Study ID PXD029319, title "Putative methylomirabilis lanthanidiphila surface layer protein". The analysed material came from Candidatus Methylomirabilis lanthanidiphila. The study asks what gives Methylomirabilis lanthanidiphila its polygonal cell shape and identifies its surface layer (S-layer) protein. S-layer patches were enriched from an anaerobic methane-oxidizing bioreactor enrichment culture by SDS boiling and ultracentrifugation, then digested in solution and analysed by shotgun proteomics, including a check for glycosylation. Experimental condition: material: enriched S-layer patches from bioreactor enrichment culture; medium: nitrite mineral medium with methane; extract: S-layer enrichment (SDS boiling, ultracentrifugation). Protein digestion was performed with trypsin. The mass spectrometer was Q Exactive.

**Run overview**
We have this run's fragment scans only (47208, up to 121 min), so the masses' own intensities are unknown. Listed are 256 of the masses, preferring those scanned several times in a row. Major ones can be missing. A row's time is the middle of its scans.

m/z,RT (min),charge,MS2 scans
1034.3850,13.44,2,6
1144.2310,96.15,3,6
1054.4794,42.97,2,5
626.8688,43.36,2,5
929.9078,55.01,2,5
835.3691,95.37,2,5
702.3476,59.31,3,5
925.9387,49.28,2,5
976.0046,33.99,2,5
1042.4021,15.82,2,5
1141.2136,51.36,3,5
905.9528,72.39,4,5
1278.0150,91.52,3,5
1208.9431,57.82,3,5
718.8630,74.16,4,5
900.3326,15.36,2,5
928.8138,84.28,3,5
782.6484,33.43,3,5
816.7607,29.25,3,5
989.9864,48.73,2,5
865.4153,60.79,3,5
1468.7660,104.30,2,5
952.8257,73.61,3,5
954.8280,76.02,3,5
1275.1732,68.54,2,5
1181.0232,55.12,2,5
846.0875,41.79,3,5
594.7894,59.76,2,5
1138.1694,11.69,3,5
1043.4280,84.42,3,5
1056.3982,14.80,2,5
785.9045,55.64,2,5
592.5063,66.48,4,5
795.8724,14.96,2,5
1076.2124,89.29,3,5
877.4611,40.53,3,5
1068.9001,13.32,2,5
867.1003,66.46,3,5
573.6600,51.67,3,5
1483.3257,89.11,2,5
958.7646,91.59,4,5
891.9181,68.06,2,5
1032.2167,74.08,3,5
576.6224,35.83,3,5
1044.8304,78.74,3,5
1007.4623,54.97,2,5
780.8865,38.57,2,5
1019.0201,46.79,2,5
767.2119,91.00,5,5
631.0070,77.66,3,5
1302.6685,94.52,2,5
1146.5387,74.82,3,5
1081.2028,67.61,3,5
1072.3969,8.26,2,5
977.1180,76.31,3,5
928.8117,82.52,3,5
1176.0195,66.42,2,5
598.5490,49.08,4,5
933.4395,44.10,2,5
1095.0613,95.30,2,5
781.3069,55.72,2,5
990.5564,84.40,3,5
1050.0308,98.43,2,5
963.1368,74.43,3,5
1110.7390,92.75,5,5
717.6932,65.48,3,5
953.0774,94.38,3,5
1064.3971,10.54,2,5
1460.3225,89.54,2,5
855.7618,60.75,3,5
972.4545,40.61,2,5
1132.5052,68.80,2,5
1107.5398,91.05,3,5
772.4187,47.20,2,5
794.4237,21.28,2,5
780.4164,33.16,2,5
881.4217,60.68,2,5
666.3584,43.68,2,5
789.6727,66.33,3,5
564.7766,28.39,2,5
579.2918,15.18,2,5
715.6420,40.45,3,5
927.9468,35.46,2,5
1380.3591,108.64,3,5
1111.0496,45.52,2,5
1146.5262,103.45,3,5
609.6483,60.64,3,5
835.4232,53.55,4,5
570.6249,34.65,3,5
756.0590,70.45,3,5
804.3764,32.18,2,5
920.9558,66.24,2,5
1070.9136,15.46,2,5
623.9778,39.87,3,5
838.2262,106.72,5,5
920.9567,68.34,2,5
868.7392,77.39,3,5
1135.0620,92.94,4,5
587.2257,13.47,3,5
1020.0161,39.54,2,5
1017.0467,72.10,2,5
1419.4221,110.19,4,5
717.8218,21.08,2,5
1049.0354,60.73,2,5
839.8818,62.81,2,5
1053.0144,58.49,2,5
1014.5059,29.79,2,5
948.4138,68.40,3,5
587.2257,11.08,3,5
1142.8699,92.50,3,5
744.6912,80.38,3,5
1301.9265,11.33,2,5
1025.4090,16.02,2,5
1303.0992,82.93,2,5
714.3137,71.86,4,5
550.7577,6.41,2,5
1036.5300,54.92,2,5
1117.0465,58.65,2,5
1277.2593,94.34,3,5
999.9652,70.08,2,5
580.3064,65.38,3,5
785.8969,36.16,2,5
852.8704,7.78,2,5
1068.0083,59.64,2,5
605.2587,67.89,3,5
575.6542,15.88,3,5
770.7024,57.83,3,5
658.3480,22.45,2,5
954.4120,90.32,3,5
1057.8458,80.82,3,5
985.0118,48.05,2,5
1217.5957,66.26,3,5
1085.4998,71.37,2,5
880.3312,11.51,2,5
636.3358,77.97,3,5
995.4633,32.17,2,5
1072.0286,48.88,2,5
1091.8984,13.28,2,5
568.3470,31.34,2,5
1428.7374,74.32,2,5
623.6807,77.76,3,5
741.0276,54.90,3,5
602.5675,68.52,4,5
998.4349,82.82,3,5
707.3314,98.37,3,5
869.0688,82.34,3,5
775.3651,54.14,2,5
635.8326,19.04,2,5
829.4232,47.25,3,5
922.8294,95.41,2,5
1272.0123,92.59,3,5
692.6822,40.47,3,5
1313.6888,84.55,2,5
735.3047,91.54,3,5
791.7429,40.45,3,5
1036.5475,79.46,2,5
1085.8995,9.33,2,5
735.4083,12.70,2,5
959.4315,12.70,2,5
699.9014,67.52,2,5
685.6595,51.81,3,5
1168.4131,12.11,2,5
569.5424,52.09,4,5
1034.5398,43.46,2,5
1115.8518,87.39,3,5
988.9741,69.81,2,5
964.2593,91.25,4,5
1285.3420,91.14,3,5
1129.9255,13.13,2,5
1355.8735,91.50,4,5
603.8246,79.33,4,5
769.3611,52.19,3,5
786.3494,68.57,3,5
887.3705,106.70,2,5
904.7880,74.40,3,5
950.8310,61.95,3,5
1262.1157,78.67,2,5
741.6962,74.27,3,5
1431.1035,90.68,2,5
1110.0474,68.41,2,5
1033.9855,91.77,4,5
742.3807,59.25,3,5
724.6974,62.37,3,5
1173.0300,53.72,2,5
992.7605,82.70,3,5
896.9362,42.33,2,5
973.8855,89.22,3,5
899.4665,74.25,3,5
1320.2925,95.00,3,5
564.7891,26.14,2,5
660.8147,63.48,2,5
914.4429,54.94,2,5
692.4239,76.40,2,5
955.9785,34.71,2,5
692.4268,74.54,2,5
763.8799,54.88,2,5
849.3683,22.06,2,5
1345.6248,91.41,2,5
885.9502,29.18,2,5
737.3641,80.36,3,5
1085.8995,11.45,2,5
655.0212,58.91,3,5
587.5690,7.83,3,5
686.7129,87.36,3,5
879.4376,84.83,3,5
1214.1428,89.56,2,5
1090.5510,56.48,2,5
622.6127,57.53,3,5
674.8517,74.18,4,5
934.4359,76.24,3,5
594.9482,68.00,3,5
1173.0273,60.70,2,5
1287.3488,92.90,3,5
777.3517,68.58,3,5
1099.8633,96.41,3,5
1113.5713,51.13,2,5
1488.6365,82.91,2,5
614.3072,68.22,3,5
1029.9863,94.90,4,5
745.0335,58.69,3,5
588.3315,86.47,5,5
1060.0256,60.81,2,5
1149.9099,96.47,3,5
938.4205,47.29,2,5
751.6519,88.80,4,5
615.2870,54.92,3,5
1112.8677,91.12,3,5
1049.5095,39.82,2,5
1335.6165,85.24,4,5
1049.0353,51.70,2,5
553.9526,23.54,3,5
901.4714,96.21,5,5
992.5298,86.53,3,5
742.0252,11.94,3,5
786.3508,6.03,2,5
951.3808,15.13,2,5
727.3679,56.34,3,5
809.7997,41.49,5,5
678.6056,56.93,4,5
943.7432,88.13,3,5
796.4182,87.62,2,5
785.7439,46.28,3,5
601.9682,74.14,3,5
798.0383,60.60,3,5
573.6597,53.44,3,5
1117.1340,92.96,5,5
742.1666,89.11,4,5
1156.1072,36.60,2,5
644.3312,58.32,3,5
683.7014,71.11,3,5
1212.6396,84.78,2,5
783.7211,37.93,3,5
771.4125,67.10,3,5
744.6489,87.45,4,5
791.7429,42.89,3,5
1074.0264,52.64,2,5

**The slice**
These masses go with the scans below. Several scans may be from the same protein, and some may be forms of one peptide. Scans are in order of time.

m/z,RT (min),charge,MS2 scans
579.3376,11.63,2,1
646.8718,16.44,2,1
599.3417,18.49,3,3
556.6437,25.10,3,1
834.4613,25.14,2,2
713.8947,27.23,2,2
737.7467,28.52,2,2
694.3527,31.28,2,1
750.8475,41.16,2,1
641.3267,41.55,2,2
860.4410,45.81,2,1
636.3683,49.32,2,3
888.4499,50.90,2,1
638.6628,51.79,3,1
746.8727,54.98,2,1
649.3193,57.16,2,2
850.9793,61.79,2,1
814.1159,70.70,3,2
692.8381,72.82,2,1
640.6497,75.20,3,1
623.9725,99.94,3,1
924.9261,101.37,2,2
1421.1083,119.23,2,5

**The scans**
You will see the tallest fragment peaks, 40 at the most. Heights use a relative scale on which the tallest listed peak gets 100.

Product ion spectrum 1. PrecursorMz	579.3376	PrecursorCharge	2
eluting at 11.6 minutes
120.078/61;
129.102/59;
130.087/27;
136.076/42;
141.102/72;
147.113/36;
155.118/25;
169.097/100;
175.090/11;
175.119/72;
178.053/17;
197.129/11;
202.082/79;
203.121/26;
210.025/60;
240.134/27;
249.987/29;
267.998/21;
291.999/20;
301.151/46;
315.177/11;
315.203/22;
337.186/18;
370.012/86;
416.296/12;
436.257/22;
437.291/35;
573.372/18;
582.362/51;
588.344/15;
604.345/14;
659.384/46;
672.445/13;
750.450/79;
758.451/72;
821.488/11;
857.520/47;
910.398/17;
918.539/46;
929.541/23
Leading candidate: APAPAPAPVAPAK
Confidence: very high
Protein: Histone (MELA_02465, A0A564ZL73)
What each peak is: 129.102 y1-H2O | 130.087 y1-NH3 | 141.102 a2 | 147.113 y1 | 169.097 b2 | 240.134 b3 | 315.203 y3 | 337.186 b4 | 436.257 PAPVA internal | 582.362 y6 | 750.450 y8 | 821.488 y9 | 918.539 y10

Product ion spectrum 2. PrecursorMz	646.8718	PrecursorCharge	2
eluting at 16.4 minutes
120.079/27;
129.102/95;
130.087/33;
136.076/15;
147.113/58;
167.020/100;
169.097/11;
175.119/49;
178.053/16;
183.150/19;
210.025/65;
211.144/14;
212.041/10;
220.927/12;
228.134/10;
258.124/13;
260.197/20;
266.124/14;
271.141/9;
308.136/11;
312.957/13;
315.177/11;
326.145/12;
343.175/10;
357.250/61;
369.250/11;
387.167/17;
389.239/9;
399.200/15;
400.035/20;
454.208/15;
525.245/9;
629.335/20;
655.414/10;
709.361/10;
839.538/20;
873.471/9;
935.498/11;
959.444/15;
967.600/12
Leading candidate: STHQALAVQPLK
Confidence: very high
Protein: 30S ribosomal protein S9 (MELA_01641, A0A564ZIU8)
What each peak is: 129.102 y1-H2O | 130.087 y1-NH3 | 147.113 y1 | 260.197 y2 | 308.136 b3-H2O | 326.145 b3 | 357.250 y3 | 454.208 b4 | 525.245 b5 | 655.414 y6 | 709.361 b7 | 839.538 y8 | 967.600 y9

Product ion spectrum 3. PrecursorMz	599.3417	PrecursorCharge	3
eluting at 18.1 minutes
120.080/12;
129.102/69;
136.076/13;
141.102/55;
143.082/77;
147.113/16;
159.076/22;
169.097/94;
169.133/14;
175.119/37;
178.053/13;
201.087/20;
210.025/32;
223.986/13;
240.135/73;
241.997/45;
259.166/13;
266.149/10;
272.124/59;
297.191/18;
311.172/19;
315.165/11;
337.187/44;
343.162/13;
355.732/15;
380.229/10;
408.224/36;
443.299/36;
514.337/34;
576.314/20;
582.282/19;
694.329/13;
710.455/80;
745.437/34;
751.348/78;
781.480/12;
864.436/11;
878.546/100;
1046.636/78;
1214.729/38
Leading candidate: AAEAPAAPAPAPAPVAPAKK
Confidence: very high
Protein: Histone (MELA_02465, A0A564ZL73)
What each peak is: 129.102 y1-H2O | 141.102 AP-CO internal | 143.082 b2 | 147.113 y1 | 169.097 AP internal | 201.087 AE internal | 240.135 APA internal | 266.149 PAP internal | 272.124 b3 | 297.191 PAK internal | 311.172 APAA internal | 315.165 a4 | 337.187 PAAP internal | 343.162 b4 | 355.732 y7++ | 408.224 PAAPA internal | 443.299 y4 | 514.337 y5 | 582.282 b7 | 710.455 y7 | 878.546 y9 | 1046.636 y11 | 1214.729 y13

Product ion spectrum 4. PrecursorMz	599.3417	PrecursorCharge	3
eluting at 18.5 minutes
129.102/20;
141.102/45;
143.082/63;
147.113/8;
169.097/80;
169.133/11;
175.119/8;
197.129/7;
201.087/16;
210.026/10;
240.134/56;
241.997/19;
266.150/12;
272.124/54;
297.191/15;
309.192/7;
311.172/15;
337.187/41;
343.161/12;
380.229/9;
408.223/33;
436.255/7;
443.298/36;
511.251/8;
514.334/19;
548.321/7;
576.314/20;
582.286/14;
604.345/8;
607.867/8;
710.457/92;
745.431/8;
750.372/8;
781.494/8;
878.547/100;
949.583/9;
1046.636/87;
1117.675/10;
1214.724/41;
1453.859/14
Same precursor as scan 3 and at about the same time. Shared peaks include that scan's b7, y1, y4, y5, y7, y9, y11 and y13.
Leading candidate: AAEAPAAPAPAPAPVAPAKK
Confidence: very high
Protein: Histone (MELA_02465, A0A564ZL73)
What each peak is: 129.102 y1-H2O | 141.102 AP-CO internal | 143.082 b2 | 147.113 y1 | 169.097 AP internal | 169.133 PV-CO internal | 197.129 PV internal | 201.087 AE internal | 240.134 APA internal | 266.150 PAP internal | 272.124 b3 | 297.191 PAK internal | 311.172 APAA internal | 337.187 PAAP internal | 343.161 b4 | 408.223 PAAPA internal | 436.255 PAPVA internal | 443.298 y4 | 511.251 b6 | 514.334 y5 | 582.286 b7 | 607.867 y13++ | 710.457 y7 | 750.372 b9 | 781.494 y8 | 878.547 y9 | 949.583 y10 | 1046.636 y11 | 1117.675 y12 | 1214.724 y13 | 1453.859 y16

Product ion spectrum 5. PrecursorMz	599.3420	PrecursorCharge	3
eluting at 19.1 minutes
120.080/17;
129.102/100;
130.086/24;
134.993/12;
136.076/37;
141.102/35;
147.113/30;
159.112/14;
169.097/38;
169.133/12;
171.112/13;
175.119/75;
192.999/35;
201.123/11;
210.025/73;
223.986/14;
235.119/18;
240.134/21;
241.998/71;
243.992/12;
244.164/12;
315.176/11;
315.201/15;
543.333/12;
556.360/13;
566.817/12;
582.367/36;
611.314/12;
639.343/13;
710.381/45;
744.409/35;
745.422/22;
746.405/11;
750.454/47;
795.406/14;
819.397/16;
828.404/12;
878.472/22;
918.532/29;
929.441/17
Relative to scan 1, this peptide measures about 638.34 Da heavier. Recurring here: scan 1's y1, y3, y6, y8 and y10. Shifted by that mass: that scan's b3 to 878.472 (b10 here).
Leading candidate: KAAEAPAAPAPAPAPVAPAK
Confidence: high
Protein: Histone (MELA_02465, A0A564ZL73)
What each peak is: 129.102 y1-H2O | 130.086 y1-NH3 | 147.113 y1 | 201.123 y2-NH3 | 240.134 APA internal | 315.201 y3 | 582.367 y6 | 639.343 b7 | 710.381 b8 | 750.454 y8 | 878.472 b10 | 918.532 y10

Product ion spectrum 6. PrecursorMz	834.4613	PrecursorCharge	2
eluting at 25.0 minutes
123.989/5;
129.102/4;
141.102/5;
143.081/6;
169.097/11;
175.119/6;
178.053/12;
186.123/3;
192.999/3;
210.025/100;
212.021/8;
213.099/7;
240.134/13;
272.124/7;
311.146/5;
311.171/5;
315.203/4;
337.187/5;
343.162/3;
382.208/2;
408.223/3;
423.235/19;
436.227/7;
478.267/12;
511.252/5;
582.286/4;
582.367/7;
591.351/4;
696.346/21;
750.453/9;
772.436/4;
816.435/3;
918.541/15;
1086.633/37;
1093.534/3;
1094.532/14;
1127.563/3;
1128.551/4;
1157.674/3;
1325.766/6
Compared with scan 3, this peptide measures about 128.10 Da lighter. The peaks in common include scan 3's b2, b3, b4 and b7. Shifted by that mass: that scan's y4 to 315.203 (y3 here), y7 to 582.367 (y6 here), y9 to 750.453 (y8 here), y11 to 918.541 (y10 here), y13 to 1086.633 (y12 here).
Leading candidate: AAEAPAAPAPAPAPVAPAK
Confidence: very high
Protein: Histone (MELA_02465, A0A564ZL73)
What each peak is: 129.102 y1-H2O | 143.081 b2 | 240.134 APA internal | 272.124 b3 | 311.171 APAA internal | 315.203 y3 | 337.187 PAAP internal | 343.162 b4 | 408.223 PAAPA internal | 511.252 b6 | 582.286 b7 | 582.367 y6 | 750.453 y8 | 918.541 y10 | 1086.633 y12 | 1157.674 y13 | 1325.766 y15

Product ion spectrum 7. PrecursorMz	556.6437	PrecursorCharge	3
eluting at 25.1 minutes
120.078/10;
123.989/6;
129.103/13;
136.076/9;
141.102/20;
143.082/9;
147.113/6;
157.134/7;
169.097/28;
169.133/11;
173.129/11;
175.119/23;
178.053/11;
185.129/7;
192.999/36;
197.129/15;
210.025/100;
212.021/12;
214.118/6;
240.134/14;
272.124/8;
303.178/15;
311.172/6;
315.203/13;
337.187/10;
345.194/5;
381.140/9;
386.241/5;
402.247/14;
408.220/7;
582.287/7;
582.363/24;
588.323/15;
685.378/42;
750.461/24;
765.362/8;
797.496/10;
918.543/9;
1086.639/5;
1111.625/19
The same neutral mass as scan 6, in a different charge state and at about the same time. The peaks in common include scan 6's b2, b3, b7, y3, y6, y10 and y12.
Leading candidate: AAEAPAAPAPAPAPVAPAK
Confidence: very high
Protein: Histone (MELA_02465, A0A564ZL73)
What each peak is: 129.103 y1-H2O | 143.082 b2 | 147.113 y1 | 272.124 b3 | 315.203 y3 | 386.241 y4 | 582.287 b7 | 582.363 y6 | 918.543 y10 | 1086.639 y12

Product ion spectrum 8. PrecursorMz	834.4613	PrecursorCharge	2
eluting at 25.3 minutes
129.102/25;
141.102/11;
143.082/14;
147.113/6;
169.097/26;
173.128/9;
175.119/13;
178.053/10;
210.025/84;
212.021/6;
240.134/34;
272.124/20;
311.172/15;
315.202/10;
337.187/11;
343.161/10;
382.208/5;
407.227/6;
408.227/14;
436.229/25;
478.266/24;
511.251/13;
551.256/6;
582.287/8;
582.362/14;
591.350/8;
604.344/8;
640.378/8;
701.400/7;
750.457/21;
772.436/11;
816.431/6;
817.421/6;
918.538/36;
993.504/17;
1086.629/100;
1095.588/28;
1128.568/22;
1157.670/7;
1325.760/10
The same precursor as scan 6 and at about the same time. Shared peaks include that scan's b7, y3, y6, y8, y10, y12, y13 and y15.
Leading candidate: AAEAPAAPAPAPAPVAPAK
Confidence: very high
Protein: Histone (MELA_02465, A0A564ZL73)
What each peak is: 129.102 y1-H2O | 143.082 b2 | 147.113 y1 | 240.134 APA internal | 272.124 b3 | 311.172 APAA internal | 315.202 y3 | 337.187 PAAP internal | 343.161 b4 | 408.227 PAAPA internal | 511.251 b6 | 582.287 b7 | 582.362 y6 | 750.457 y8 | 918.538 y10 | 1086.629 y12 | 1157.670 y13 | 1325.760 y15

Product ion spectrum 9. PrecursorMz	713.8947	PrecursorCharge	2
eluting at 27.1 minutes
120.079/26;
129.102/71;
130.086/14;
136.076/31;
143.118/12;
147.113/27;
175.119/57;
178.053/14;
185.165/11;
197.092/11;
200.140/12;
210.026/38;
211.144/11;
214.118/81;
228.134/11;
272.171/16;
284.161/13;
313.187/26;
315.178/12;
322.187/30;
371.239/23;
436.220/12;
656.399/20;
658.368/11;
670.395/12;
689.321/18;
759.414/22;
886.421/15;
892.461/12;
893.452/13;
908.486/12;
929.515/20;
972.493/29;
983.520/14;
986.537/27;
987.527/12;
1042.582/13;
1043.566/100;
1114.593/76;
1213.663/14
Leading candidate: VNVAGGGLTGQAGAVR
Confidence: very high
Protein: 30S ribosomal protein S9 (MELA_01641, A0A564ZIU8)
What each peak is: 175.119 y1 | 197.092 b2-NH3 | 214.118 b2 | 228.134 VAG internal | 313.187 b3 | 658.368 y7 | 759.414 y8 | 929.515 y10 | 986.537 y11 | 1043.566 y12 | 1114.593 y13 | 1213.663 y14

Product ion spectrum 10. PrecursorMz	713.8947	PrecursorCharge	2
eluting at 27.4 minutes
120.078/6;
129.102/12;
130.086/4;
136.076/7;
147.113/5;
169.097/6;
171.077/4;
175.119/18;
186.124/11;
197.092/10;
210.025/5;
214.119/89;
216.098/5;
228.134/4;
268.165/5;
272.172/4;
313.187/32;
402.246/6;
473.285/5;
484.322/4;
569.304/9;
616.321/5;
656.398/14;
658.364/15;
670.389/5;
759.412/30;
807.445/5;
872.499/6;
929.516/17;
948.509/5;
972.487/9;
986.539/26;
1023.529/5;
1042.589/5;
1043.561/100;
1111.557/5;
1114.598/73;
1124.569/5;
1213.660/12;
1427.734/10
The same precursor as scan 9 and at about the same time. Shared peaks include scan 9's y1, y7, y8, y10, y11, y12, y13 and y14.
Leading candidate: VNVAGGGLTGQAGAVR
Confidence: very high
Protein: 30S ribosomal protein S9 (MELA_01641, A0A564ZIU8)
What each peak is: 175.119 y1 | 186.124 a2 | 197.092 b2-NH3 | 214.119 b2 | 228.134 VAG internal | 313.187 b3 | 402.246 y4 | 473.285 y5 | 658.364 y7 | 759.412 y8 | 872.499 y9 | 929.516 y10 | 986.539 y11 | 1043.561 y12 | 1114.598 y13 | 1213.660 y14

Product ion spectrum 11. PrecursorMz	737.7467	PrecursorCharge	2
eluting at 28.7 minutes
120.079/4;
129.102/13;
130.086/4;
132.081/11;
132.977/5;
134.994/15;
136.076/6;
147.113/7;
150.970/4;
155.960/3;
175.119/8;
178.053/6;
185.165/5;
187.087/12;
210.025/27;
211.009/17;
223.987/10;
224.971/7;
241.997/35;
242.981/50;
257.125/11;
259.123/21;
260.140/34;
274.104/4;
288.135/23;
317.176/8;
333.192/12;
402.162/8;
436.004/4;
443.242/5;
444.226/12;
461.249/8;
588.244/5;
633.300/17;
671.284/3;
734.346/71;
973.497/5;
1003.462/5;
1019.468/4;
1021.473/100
Leading candidate: none found

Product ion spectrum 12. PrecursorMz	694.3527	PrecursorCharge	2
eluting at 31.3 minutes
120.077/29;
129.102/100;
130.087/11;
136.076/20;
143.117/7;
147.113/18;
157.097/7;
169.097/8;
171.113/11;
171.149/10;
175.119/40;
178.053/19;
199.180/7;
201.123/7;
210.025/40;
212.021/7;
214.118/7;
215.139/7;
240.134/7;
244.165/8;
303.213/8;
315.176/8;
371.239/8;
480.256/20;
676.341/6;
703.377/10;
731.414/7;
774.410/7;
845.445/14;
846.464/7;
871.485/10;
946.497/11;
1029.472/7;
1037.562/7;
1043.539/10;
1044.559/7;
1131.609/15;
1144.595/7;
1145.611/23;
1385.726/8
Leading candidate: no peptide assigned

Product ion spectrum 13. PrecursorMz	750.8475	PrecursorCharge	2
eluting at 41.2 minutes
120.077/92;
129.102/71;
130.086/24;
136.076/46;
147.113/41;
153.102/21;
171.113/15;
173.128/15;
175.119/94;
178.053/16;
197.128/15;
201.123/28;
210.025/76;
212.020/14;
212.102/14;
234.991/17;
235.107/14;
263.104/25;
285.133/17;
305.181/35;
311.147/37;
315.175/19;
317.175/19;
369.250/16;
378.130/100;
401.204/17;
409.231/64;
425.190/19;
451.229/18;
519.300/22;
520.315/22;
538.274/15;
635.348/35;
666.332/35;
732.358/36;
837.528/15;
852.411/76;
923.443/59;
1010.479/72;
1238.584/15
Leading candidate: FDDLSAWQEPHR
Confidence: very high
Protein: Cytochrome c-type biogenesis protein cycK (MELA_02502, A0A564ZLY4)
What each peak is: 173.128 LS-CO internal | 175.119 y1 | 201.123 LS internal | 235.107 a2 | 263.104 b2 | 378.130 b3 | 409.231 y3 | 538.274 y4 | 666.332 y5 | 852.411 y6 | 923.443 y7 | 1010.479 y8 | 1238.584 y10

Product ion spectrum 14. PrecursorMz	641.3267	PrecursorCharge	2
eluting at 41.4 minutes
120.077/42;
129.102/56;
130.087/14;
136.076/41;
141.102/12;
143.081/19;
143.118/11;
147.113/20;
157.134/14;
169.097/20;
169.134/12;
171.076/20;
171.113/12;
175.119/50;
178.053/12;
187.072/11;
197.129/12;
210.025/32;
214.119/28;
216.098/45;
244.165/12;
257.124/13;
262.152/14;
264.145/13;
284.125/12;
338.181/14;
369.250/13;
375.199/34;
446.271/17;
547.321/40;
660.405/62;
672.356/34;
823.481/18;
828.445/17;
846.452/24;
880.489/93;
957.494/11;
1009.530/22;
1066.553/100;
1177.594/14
Leading candidate: NTGEGYLTALSR
Confidence: very high
Protein: Cytochrome c-type biogenesis protein cycK (MELA_02502, A0A564ZLY4)
What each peak is: 136.076 immonium Y | 175.119 y1 | 187.072 GE internal | 216.098 b2 | 262.152 y2 | 446.271 y4 | 547.321 y5 | 660.405 y6 | 880.489 y8 | 1009.530 y9 | 1066.553 y10

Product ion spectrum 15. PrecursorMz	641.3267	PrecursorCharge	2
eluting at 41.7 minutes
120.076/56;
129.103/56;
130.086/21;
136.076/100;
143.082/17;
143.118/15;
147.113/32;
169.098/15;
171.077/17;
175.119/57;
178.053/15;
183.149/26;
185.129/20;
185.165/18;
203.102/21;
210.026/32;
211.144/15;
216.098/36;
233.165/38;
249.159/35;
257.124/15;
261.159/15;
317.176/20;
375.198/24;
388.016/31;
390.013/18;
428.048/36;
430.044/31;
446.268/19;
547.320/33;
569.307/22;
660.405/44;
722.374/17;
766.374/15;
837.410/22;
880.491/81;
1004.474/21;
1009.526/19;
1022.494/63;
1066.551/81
Same precursor as scan 14 and at about the same time. The peaks in common include scan 14's b2, y1, y4, y5, y6, y8, y9 and y10.
Leading candidate: NTGEGYLTALSR
Confidence: very high
Protein: Cytochrome c-type biogenesis protein cycK (MELA_02502, A0A564ZLY4)
What each peak is: 136.076 immonium Y | 175.119 y1 | 216.098 b2 | 446.268 y4 | 547.320 y5 | 660.405 y6 | 880.491 y8 | 1009.526 y9 | 1066.551 y10

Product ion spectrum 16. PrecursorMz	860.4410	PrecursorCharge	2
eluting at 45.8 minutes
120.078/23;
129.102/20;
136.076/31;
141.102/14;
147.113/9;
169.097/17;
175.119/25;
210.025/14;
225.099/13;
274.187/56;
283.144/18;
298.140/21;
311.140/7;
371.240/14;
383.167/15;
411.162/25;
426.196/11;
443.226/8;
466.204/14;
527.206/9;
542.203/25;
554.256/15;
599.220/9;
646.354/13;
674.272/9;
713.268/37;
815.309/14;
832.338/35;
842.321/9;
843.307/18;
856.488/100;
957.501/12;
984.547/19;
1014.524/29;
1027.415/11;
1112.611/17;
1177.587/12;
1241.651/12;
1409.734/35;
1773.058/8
Leading candidate: FYPAEQQPIGTVDVR
Confidence: very high
Protein: Cytochrome c-type biogenesis protein cycK (MELA_02502, A0A564ZLY4)
What each peak is: 136.076 immonium Y | 141.102 PA-CO internal | 169.097 PA internal | 175.119 y1 | 274.187 y2 | 283.144 a2 | 298.140 PAE internal | 311.140 b2 | 426.196 PAEQ internal | 554.256 PAEQQ internal | 646.354 y6 | 856.488 y8 | 984.547 y9 | 1112.611 y10 | 1241.651 y11 | 1409.734 y13

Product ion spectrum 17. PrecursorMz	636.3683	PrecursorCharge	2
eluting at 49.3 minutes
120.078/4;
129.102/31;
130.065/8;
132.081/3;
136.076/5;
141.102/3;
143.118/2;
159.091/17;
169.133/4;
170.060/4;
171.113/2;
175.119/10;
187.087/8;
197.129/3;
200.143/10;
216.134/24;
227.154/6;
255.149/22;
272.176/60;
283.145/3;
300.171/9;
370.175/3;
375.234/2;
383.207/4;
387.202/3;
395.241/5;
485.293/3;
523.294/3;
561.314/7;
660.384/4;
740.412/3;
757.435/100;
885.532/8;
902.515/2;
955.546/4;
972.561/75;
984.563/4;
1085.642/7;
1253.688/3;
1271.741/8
Leading candidate: WISKPVWLSR
Confidence: very high
Protein: Ammonia monooxygenase (MELA_02442, A0A564ZNC4)
What each peak is: 159.091 immonium W | 169.133 PV-CO internal | 175.119 y1 | 197.129 PV internal | 216.134 SK internal | 272.176 a2 | 300.171 b2 | 375.234 y3 | 383.207 PVW internal | 387.202 b3 | 561.314 y4 | 660.384 y5 | 740.412 y6-NH3 | 757.435 y6 | 885.532 y7 | 972.561 y8 | 1085.642 y9

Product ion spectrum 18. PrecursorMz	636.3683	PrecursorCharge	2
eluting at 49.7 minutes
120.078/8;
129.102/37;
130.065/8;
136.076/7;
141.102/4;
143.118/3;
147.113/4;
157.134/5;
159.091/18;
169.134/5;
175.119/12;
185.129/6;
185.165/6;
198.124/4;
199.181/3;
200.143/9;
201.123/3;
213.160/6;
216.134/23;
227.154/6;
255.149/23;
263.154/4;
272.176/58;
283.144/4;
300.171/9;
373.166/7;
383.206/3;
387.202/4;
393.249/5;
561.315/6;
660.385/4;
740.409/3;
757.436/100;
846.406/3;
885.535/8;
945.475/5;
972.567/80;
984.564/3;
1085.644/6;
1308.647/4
Same precursor as scan 17 and at about the same time. Shared peaks include scan 17's b3, y1, y4, y5, y6, y7, y8 and y9.
Leading candidate: WISKPVWLSR
Confidence: very high
Protein: Ammonia monooxygenase (MELA_02442, A0A564ZNC4)
What each peak is: 159.091 immonium W | 175.119 y1 | 198.124 SK-H2O internal | 201.123 IS internal | 216.134 SK internal | 272.176 a2 | 300.171 b2 | 383.206 PVW internal | 387.202 b3 | 561.315 y4 | 660.385 y5 | 740.409 y6-NH3 | 757.436 y6 | 885.535 y7 | 972.567 y8 | 1085.644 y9

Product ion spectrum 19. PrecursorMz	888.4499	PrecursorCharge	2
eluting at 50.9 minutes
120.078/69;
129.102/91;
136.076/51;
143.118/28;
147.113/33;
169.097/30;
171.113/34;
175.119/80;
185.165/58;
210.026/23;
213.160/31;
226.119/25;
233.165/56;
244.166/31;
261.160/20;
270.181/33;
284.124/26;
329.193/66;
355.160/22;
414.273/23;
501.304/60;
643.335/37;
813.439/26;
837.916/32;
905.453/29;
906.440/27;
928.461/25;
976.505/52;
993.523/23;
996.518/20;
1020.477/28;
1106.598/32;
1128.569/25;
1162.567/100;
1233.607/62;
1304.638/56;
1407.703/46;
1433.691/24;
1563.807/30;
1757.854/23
Leading candidate: AVATEAAGEYAVWQPGR
Confidence: high
Protein: Cytochrome c-type biogenesis protein cycK (MELA_02502, A0A564ZLY4)
What each peak is: 136.076 immonium Y | 143.118 a2 | 171.113 b2 | 175.119 y1 | 329.193 y3 | 643.335 y5 | 813.439 y7 | 976.505 y8 | 1162.567 y10 | 1233.607 y11 | 1304.638 y12 | 1433.691 y13

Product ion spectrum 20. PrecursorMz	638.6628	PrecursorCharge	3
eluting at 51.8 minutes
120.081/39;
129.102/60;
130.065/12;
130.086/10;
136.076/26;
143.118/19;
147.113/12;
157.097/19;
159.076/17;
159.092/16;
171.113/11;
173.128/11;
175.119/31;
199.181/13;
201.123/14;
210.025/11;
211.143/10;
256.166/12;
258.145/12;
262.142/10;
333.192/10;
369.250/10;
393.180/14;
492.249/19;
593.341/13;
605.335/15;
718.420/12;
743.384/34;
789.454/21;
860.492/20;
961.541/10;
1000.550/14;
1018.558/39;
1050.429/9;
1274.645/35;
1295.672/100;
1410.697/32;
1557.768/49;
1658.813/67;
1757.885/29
Leading candidate: SLNVASGSGKSGGYGFGRGR
Confidence: very low
What each peak is: 120.081 immonium F | 136.076 immonium Y | 173.128 a2 | 175.119 y1 | 201.123 b2

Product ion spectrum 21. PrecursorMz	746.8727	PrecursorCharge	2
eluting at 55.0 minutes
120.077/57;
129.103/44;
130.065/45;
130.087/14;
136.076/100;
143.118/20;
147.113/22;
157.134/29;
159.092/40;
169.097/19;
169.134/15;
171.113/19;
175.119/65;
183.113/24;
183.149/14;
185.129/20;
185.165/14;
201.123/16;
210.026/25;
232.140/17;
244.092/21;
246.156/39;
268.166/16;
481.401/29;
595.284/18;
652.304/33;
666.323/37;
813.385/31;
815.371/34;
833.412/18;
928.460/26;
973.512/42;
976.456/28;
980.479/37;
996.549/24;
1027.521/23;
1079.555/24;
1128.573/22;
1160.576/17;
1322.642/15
Leading candidate: GLGGEVFNLTDQSR
Confidence: high
Protein: NAD-dependent epimerase/dehydratase (MELA_02016, A0A564ZJW2)
What each peak is: 143.118 a2 | 171.113 b2 | 175.119 y1 | 833.412 y7 | 980.479 y8 | 1079.555 y9 | 1322.642 y12

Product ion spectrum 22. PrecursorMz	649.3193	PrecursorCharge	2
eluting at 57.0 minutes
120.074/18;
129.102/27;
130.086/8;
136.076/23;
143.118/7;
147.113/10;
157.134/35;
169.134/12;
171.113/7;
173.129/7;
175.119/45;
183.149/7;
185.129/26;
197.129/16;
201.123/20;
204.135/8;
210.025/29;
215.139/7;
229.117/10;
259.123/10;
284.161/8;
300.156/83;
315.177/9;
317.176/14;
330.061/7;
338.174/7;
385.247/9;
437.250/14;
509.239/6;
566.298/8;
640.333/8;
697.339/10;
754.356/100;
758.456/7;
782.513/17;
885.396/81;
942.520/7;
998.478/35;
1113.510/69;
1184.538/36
Leading candidate: IADLMGMEYVR
Confidence: very high
Protein: Ammonia monooxygenase (MELA_02442, A0A564ZNC4)
What each peak is: 136.076 immonium Y | 157.134 a2 | 175.119 y1 | 185.129 b2 | 201.123 DL-CO internal | 229.117 DL internal | 300.156 b3 | 437.250 y3 | 566.298 y4 | 697.339 y5 | 754.356 y6 | 885.396 y7 | 998.478 y8 | 1113.510 y9 | 1184.538 y10

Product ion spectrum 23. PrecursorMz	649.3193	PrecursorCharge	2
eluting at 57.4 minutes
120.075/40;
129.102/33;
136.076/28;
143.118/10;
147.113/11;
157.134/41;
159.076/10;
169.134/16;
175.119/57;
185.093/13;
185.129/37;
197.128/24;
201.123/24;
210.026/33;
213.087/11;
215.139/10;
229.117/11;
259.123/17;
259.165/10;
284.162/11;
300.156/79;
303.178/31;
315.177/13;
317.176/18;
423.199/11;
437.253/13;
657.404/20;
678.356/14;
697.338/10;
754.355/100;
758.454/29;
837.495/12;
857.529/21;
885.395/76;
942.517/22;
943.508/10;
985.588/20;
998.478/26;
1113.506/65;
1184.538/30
Same precursor as scan 22 and at about the same time. Recurring here: that scan's y1, y3, y5, y6, y7, y8, y9 and y10.
Leading candidate: IADLMGMEYVR
Confidence: very high
Protein: Ammonia monooxygenase (MELA_02442, A0A564ZNC4)
What each peak is: 136.076 immonium Y | 157.134 a2 | 175.119 y1 | 185.129 b2 | 201.123 DL-CO internal | 229.117 DL internal | 300.156 b3 | 437.253 y3 | 697.338 y5 | 754.355 y6 | 885.395 y7 | 998.478 y8 | 1113.506 y9 | 1184.538 y10

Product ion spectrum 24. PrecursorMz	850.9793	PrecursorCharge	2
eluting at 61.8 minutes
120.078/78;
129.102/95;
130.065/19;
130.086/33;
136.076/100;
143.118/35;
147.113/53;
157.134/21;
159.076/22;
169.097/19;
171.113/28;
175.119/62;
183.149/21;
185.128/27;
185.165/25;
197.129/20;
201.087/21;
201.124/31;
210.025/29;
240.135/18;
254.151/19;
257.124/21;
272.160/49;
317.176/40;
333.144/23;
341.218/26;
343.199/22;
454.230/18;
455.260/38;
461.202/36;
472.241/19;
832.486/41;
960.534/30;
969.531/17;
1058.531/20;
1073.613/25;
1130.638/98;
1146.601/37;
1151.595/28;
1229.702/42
Leading candidate: SALAEVGIQGLTVSEVK
Confidence: very high
Protein: Nitrogen regulatory protein P-II 1 (MELA_02022, A0A564ZL90)
What each peak is: 129.102 y1-H2O | 130.086 y1-NH3 | 147.113 y1 | 159.076 b2 | 254.151 b3-H2O | 272.160 b3 | 343.199 b4 | 454.230 b5-H2O | 472.241 b5 | 832.486 y8 | 960.534 y9 | 1073.613 y10 | 1130.638 y11 | 1229.702 y12

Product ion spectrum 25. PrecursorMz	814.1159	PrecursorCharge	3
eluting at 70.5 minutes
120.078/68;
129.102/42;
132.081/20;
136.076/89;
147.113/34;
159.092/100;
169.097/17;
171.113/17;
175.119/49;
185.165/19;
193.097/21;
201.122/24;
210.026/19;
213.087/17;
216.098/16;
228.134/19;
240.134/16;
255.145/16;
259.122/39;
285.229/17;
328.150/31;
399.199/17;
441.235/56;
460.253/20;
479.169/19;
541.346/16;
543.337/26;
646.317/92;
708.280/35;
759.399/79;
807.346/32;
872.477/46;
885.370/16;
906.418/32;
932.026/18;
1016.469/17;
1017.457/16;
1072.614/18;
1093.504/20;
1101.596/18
Leading candidate: YSDLVGLRPVPAATQLLGESTPR
Confidence: high
Protein: Membrane protein (MELA_01469, A0A564ZIT6)
What each peak is: 136.076 immonium Y | 175.119 y1 | 240.134 PAA internal | 255.145 y2-NH3 | 460.253 y4 | 646.317 y6 | 759.399 y7 | 872.477 y8 | 932.026 y18++ | 1101.596 y10

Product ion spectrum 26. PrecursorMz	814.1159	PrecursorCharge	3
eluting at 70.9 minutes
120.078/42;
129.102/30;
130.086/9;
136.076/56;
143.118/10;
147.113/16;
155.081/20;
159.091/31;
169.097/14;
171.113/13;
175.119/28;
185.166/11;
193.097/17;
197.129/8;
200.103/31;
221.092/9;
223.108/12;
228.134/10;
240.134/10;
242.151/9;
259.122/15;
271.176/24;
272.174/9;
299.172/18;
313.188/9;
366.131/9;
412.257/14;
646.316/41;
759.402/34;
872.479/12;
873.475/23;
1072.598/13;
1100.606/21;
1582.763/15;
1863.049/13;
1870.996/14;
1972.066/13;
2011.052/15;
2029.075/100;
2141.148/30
Same precursor as scan 25 and at about the same time. Shared peaks include scan 25's y1, y6, y7 and y8.
Leading candidate: YSDLVGLRPVPAATQLLGESTPR
Confidence: high
Protein: Membrane protein (MELA_01469, A0A564ZIT6)
What each peak is: 136.076 immonium Y | 175.119 y1 | 223.108 a2 | 240.134 PAA internal | 272.174 y2 | 366.131 b3 | 412.257 QLLG internal | 646.316 y6 | 759.402 y7 | 872.479 y8 | 1100.606 b10 | 1863.049 y18

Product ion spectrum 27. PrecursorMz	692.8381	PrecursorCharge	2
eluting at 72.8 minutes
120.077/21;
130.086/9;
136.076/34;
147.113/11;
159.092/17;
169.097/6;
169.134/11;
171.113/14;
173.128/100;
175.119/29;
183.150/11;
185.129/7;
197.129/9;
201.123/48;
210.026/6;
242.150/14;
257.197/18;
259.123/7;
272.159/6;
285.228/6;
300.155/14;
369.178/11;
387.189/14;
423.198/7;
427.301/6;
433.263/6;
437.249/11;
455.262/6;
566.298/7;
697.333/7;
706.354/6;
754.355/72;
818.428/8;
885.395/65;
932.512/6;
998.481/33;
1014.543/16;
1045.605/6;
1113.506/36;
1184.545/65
Relative to scan 22, this peptide measures about 87.04 Da heavier. Shared peaks include scan 22's y3, y4, y5, y6, y7, y8, y9 and y10. Shifted by that mass: scan 22's b2 to 272.159 (b3 here), b3 to 387.189 (b4 here).
Leading candidate: SIADLMGMEYVR
Confidence: very high
Protein: Ammonia monooxygenase (MELA_02442, A0A564ZNC4)
What each peak is: 136.076 immonium Y | 173.128 a2 | 175.119 y1 | 185.129 IA internal | 201.123 b2 | 272.159 b3 | 300.155 IAD internal | 369.178 b4-H2O | 387.189 b4 | 437.249 y3 | 566.298 y4 | 697.333 y5 | 754.355 y6 | 885.395 y7 | 998.481 y8 | 1113.506 y9 | 1184.545 y10

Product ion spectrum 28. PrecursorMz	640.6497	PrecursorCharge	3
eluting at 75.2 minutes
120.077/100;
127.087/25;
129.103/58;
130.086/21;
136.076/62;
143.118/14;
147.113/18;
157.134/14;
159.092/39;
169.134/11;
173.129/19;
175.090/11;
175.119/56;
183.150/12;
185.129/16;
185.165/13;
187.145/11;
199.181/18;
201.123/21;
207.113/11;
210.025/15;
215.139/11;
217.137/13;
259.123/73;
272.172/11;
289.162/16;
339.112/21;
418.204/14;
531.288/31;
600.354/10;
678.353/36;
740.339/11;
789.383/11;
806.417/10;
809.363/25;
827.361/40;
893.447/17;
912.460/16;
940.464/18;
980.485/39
Leading candidate: DRFSFSSISSQFLENR
Confidence: very high
Protein: Nitrate reductase (MELA_02385, A0A564ZKY8)
What each peak is: 175.119 y1 | 289.162 y2 | 418.204 y3 | 531.288 y4 | 678.353 y5 | 740.339 b6 | 789.383 y6-NH3 | 806.417 y6 | 809.363 b7-H2O | 827.361 b7 | 893.447 y7 | 912.460 a8 | 940.464 b8 | 980.485 y8

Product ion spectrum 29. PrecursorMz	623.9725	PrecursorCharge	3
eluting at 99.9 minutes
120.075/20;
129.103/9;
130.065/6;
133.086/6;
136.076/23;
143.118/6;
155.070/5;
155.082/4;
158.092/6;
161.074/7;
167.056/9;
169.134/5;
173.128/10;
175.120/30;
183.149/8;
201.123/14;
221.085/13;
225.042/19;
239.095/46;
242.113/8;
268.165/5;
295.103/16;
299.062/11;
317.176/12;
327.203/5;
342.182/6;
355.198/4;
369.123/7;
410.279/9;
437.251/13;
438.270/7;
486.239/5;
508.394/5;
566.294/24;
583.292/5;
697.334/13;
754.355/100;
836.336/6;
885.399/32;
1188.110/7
Compared with scan 27, this peptide measures about 485.23 Da heavier. Shared peaks include that scan's y1, y3, y4, y5, y6 and y7.
Leading candidate: SGPLMSIADLMGMEYVR
Confidence: very high
Protein: Ammonia monooxygenase (MELA_02442, A0A564ZNC4)
What each peak is: 136.076 immonium Y | 155.082 GP internal | 158.092 y1-NH3 | 173.128 SI-CO internal | 175.120 y1 | 201.123 SI internal | 242.113 b3 | 268.165 GPL internal | 327.203 a4 | 342.182 PLM internal | 355.198 b4 | 437.251 y3 | 486.239 b5 | 566.294 y4 | 697.334 y5 | 754.355 y6 | 885.399 y7

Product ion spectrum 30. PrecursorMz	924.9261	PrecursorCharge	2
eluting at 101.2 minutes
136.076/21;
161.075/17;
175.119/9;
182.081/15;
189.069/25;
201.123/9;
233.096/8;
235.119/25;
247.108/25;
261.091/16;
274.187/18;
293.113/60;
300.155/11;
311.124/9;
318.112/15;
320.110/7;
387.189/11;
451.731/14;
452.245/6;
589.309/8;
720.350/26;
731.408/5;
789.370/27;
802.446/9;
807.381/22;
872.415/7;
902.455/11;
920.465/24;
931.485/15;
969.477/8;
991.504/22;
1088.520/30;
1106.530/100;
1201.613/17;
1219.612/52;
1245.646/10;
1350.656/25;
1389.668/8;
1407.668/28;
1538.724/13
Leading candidate: HPSGPLMSIADLMGMEY
Confidence: very high
Protein: Ammonia monooxygenase (MELA_02442, A0A564ZNC4)
What each peak is: 136.076 immonium Y | 161.075 MG-CO internal | 182.081 y1 | 189.069 MG internal | 201.123 SI internal | 233.096 ME-CO internal | 235.119 b2 | 261.091 ME internal | 293.113 y2-H2O | 300.155 IAD internal | 311.124 y2 | 318.112 GME internal | 320.110 MGM internal | 387.189 SIAD internal | 451.731 b9-H2O++ | 589.309 b6 | 720.350 b7 | 789.370 b8-H2O | 807.381 b8 | 902.455 b9-H2O | 920.465 b9 | 991.504 b10 | 1088.520 b11-H2O | 1106.530 b11 | 1201.613 b12-H2O | 1219.612 b12 | 1350.656 b13 | 1389.668 b14-H2O | 1407.668 b14 | 1538.724 b15

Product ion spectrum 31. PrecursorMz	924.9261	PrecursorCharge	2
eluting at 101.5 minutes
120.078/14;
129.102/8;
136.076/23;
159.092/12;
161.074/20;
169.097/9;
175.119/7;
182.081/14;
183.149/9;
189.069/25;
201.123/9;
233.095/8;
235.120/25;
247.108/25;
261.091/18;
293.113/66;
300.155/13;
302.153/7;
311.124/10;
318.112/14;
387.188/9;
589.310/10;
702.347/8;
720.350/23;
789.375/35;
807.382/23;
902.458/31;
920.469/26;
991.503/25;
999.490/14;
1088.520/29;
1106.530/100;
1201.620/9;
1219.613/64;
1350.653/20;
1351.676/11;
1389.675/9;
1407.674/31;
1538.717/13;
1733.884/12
Same precursor as scan 30 and at about the same time. The peaks in common include that scan's b10, b11, b12, b13, b14, b15, y1 and y2.
Leading candidate: HPSGPLMSIADLMGMEY
Confidence: very high
Protein: Ammonia monooxygenase (MELA_02442, A0A564ZNC4)
What each peak is: 136.076 immonium Y | 161.074 MG-CO internal | 182.081 y1 | 189.069 MG internal | 201.123 SI internal | 233.095 ME-CO internal | 235.120 b2 | 261.091 ME internal | 293.113 y2-H2O | 300.155 IAD internal | 302.153 LMG internal | 311.124 y2 | 318.112 GME internal | 387.188 SIAD internal | 589.310 b6 | 702.347 b7-H2O | 720.350 b7 | 789.375 b8-H2O | 807.382 b8 | 902.458 b9-H2O | 920.469 b9 | 991.503 b10 | 1088.520 b11-H2O | 1106.530 b11 | 1219.613 b12 | 1350.653 b13 | 1389.675 b14-H2O | 1407.674 b14 | 1538.717 b15

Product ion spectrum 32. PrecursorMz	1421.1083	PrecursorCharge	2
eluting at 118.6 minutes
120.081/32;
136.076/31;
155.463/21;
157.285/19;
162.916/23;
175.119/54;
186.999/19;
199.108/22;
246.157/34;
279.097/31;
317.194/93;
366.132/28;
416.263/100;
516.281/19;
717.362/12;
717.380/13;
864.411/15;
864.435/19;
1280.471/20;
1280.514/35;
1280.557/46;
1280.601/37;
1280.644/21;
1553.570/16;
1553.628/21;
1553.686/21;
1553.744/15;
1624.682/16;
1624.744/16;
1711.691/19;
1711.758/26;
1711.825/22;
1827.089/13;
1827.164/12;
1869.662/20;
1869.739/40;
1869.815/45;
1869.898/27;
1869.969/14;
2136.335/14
Leading candidate: no reliable match

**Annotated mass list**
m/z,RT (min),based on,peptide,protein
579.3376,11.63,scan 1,APAPAPAPVAPAK,Histone (A0A564ZL73)
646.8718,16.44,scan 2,STHQALAVQPLK,30S ribosomal protein S9 (A0A564ZIU8)
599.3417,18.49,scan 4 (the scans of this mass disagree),AAEAPAAPAPAPAPVAPAKK,Histone (A0A564ZL73)
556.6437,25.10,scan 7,AAEAPAAPAPAPAPVAPAK,Histone (A0A564ZL73)
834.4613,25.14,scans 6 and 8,AAEAPAAPAPAPAPVAPAK,Histone (A0A564ZL73)
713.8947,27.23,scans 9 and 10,VNVAGGGLTGQAGAVR,30S ribosomal protein S9 (A0A564ZIU8)
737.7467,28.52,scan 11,not assigned,-
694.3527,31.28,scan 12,not assigned,-
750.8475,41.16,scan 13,FDDLSAWQEPHR,Cytochrome c-type biogenesis protein cycK (A0A564ZLY4)
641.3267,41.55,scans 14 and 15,NTGEGYLTALSR,Cytochrome c-type biogenesis protein cycK (A0A564ZLY4)
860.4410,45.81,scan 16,FYPAEQQPIGTVDVR,Cytochrome c-type biogenesis protein cycK (A0A564ZLY4)
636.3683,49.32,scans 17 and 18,WISKPVWLSR,Ammonia monooxygenase (A0A564ZNC4)
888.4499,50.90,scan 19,AVATEAAGEYAVWQPGR,Cytochrome c-type biogenesis protein cycK (A0A564ZLY4)
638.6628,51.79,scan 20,SLNVASGSGKSGGYGFGRGR (only a guess),-
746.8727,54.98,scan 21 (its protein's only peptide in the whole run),GLGGEVFNLTDQSR,NAD-dependent epimerase/dehydratase (A0A564ZJW2) (rests on one peptide)
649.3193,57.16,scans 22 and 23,IADLMGMEYVR,Ammonia monooxygenase (A0A564ZNC4)
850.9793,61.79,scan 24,SALAEVGIQGLTVSEVK,Nitrogen regulatory protein P-II 1 (A0A564ZL90)
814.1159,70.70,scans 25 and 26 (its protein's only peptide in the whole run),YSDLVGLRPVPAATQLLGESTPR,Membrane protein (A0A564ZIT6) (rests on one peptide)
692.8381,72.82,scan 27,SIADLMGMEYVR,Ammonia monooxygenase (A0A564ZNC4)
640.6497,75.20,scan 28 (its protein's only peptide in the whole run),DRFSFSSISSQFLENR,Nitrate reductase (A0A564ZKY8) (rests on one peptide)
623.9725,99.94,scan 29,SGPLMSIADLMGMEYVR,Ammonia monooxygenase (A0A564ZNC4)
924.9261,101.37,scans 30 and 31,HPSGPLMSIADLMGMEY,Ammonia monooxygenase (A0A564ZNC4)
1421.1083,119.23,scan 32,not assigned,-

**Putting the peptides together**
- Scans 1, 3, 4, 5, 6, 7 and 8: 4 peptides of Histone (MELA_02465, A0A564ZL73). These scans cover residues 64-84 of its 84 residues.
- Scans 2, 9 and 10: 2 peptides of 30S ribosomal protein S9 (MELA_01641, A0A564ZIU8). These scans cover residues 14-25 and 37-52 of its 102 residues.
- Scans 13, 14, 15, 16 and 19: 4 peptides of Cytochrome c-type biogenesis protein cycK (MELA_02502, A0A564ZLY4). These scans cover residues 478-489, 543-554, 579-593 and 649-665 of its 666 residues.
- Scans 17, 18, 22, 23, 27, 29, 30 and 31: 5 peptides of Ammonia monooxygenase (MELA_02442, A0A564ZNC4). These scans cover residues 168-186 and 233-242 of its 243 residues.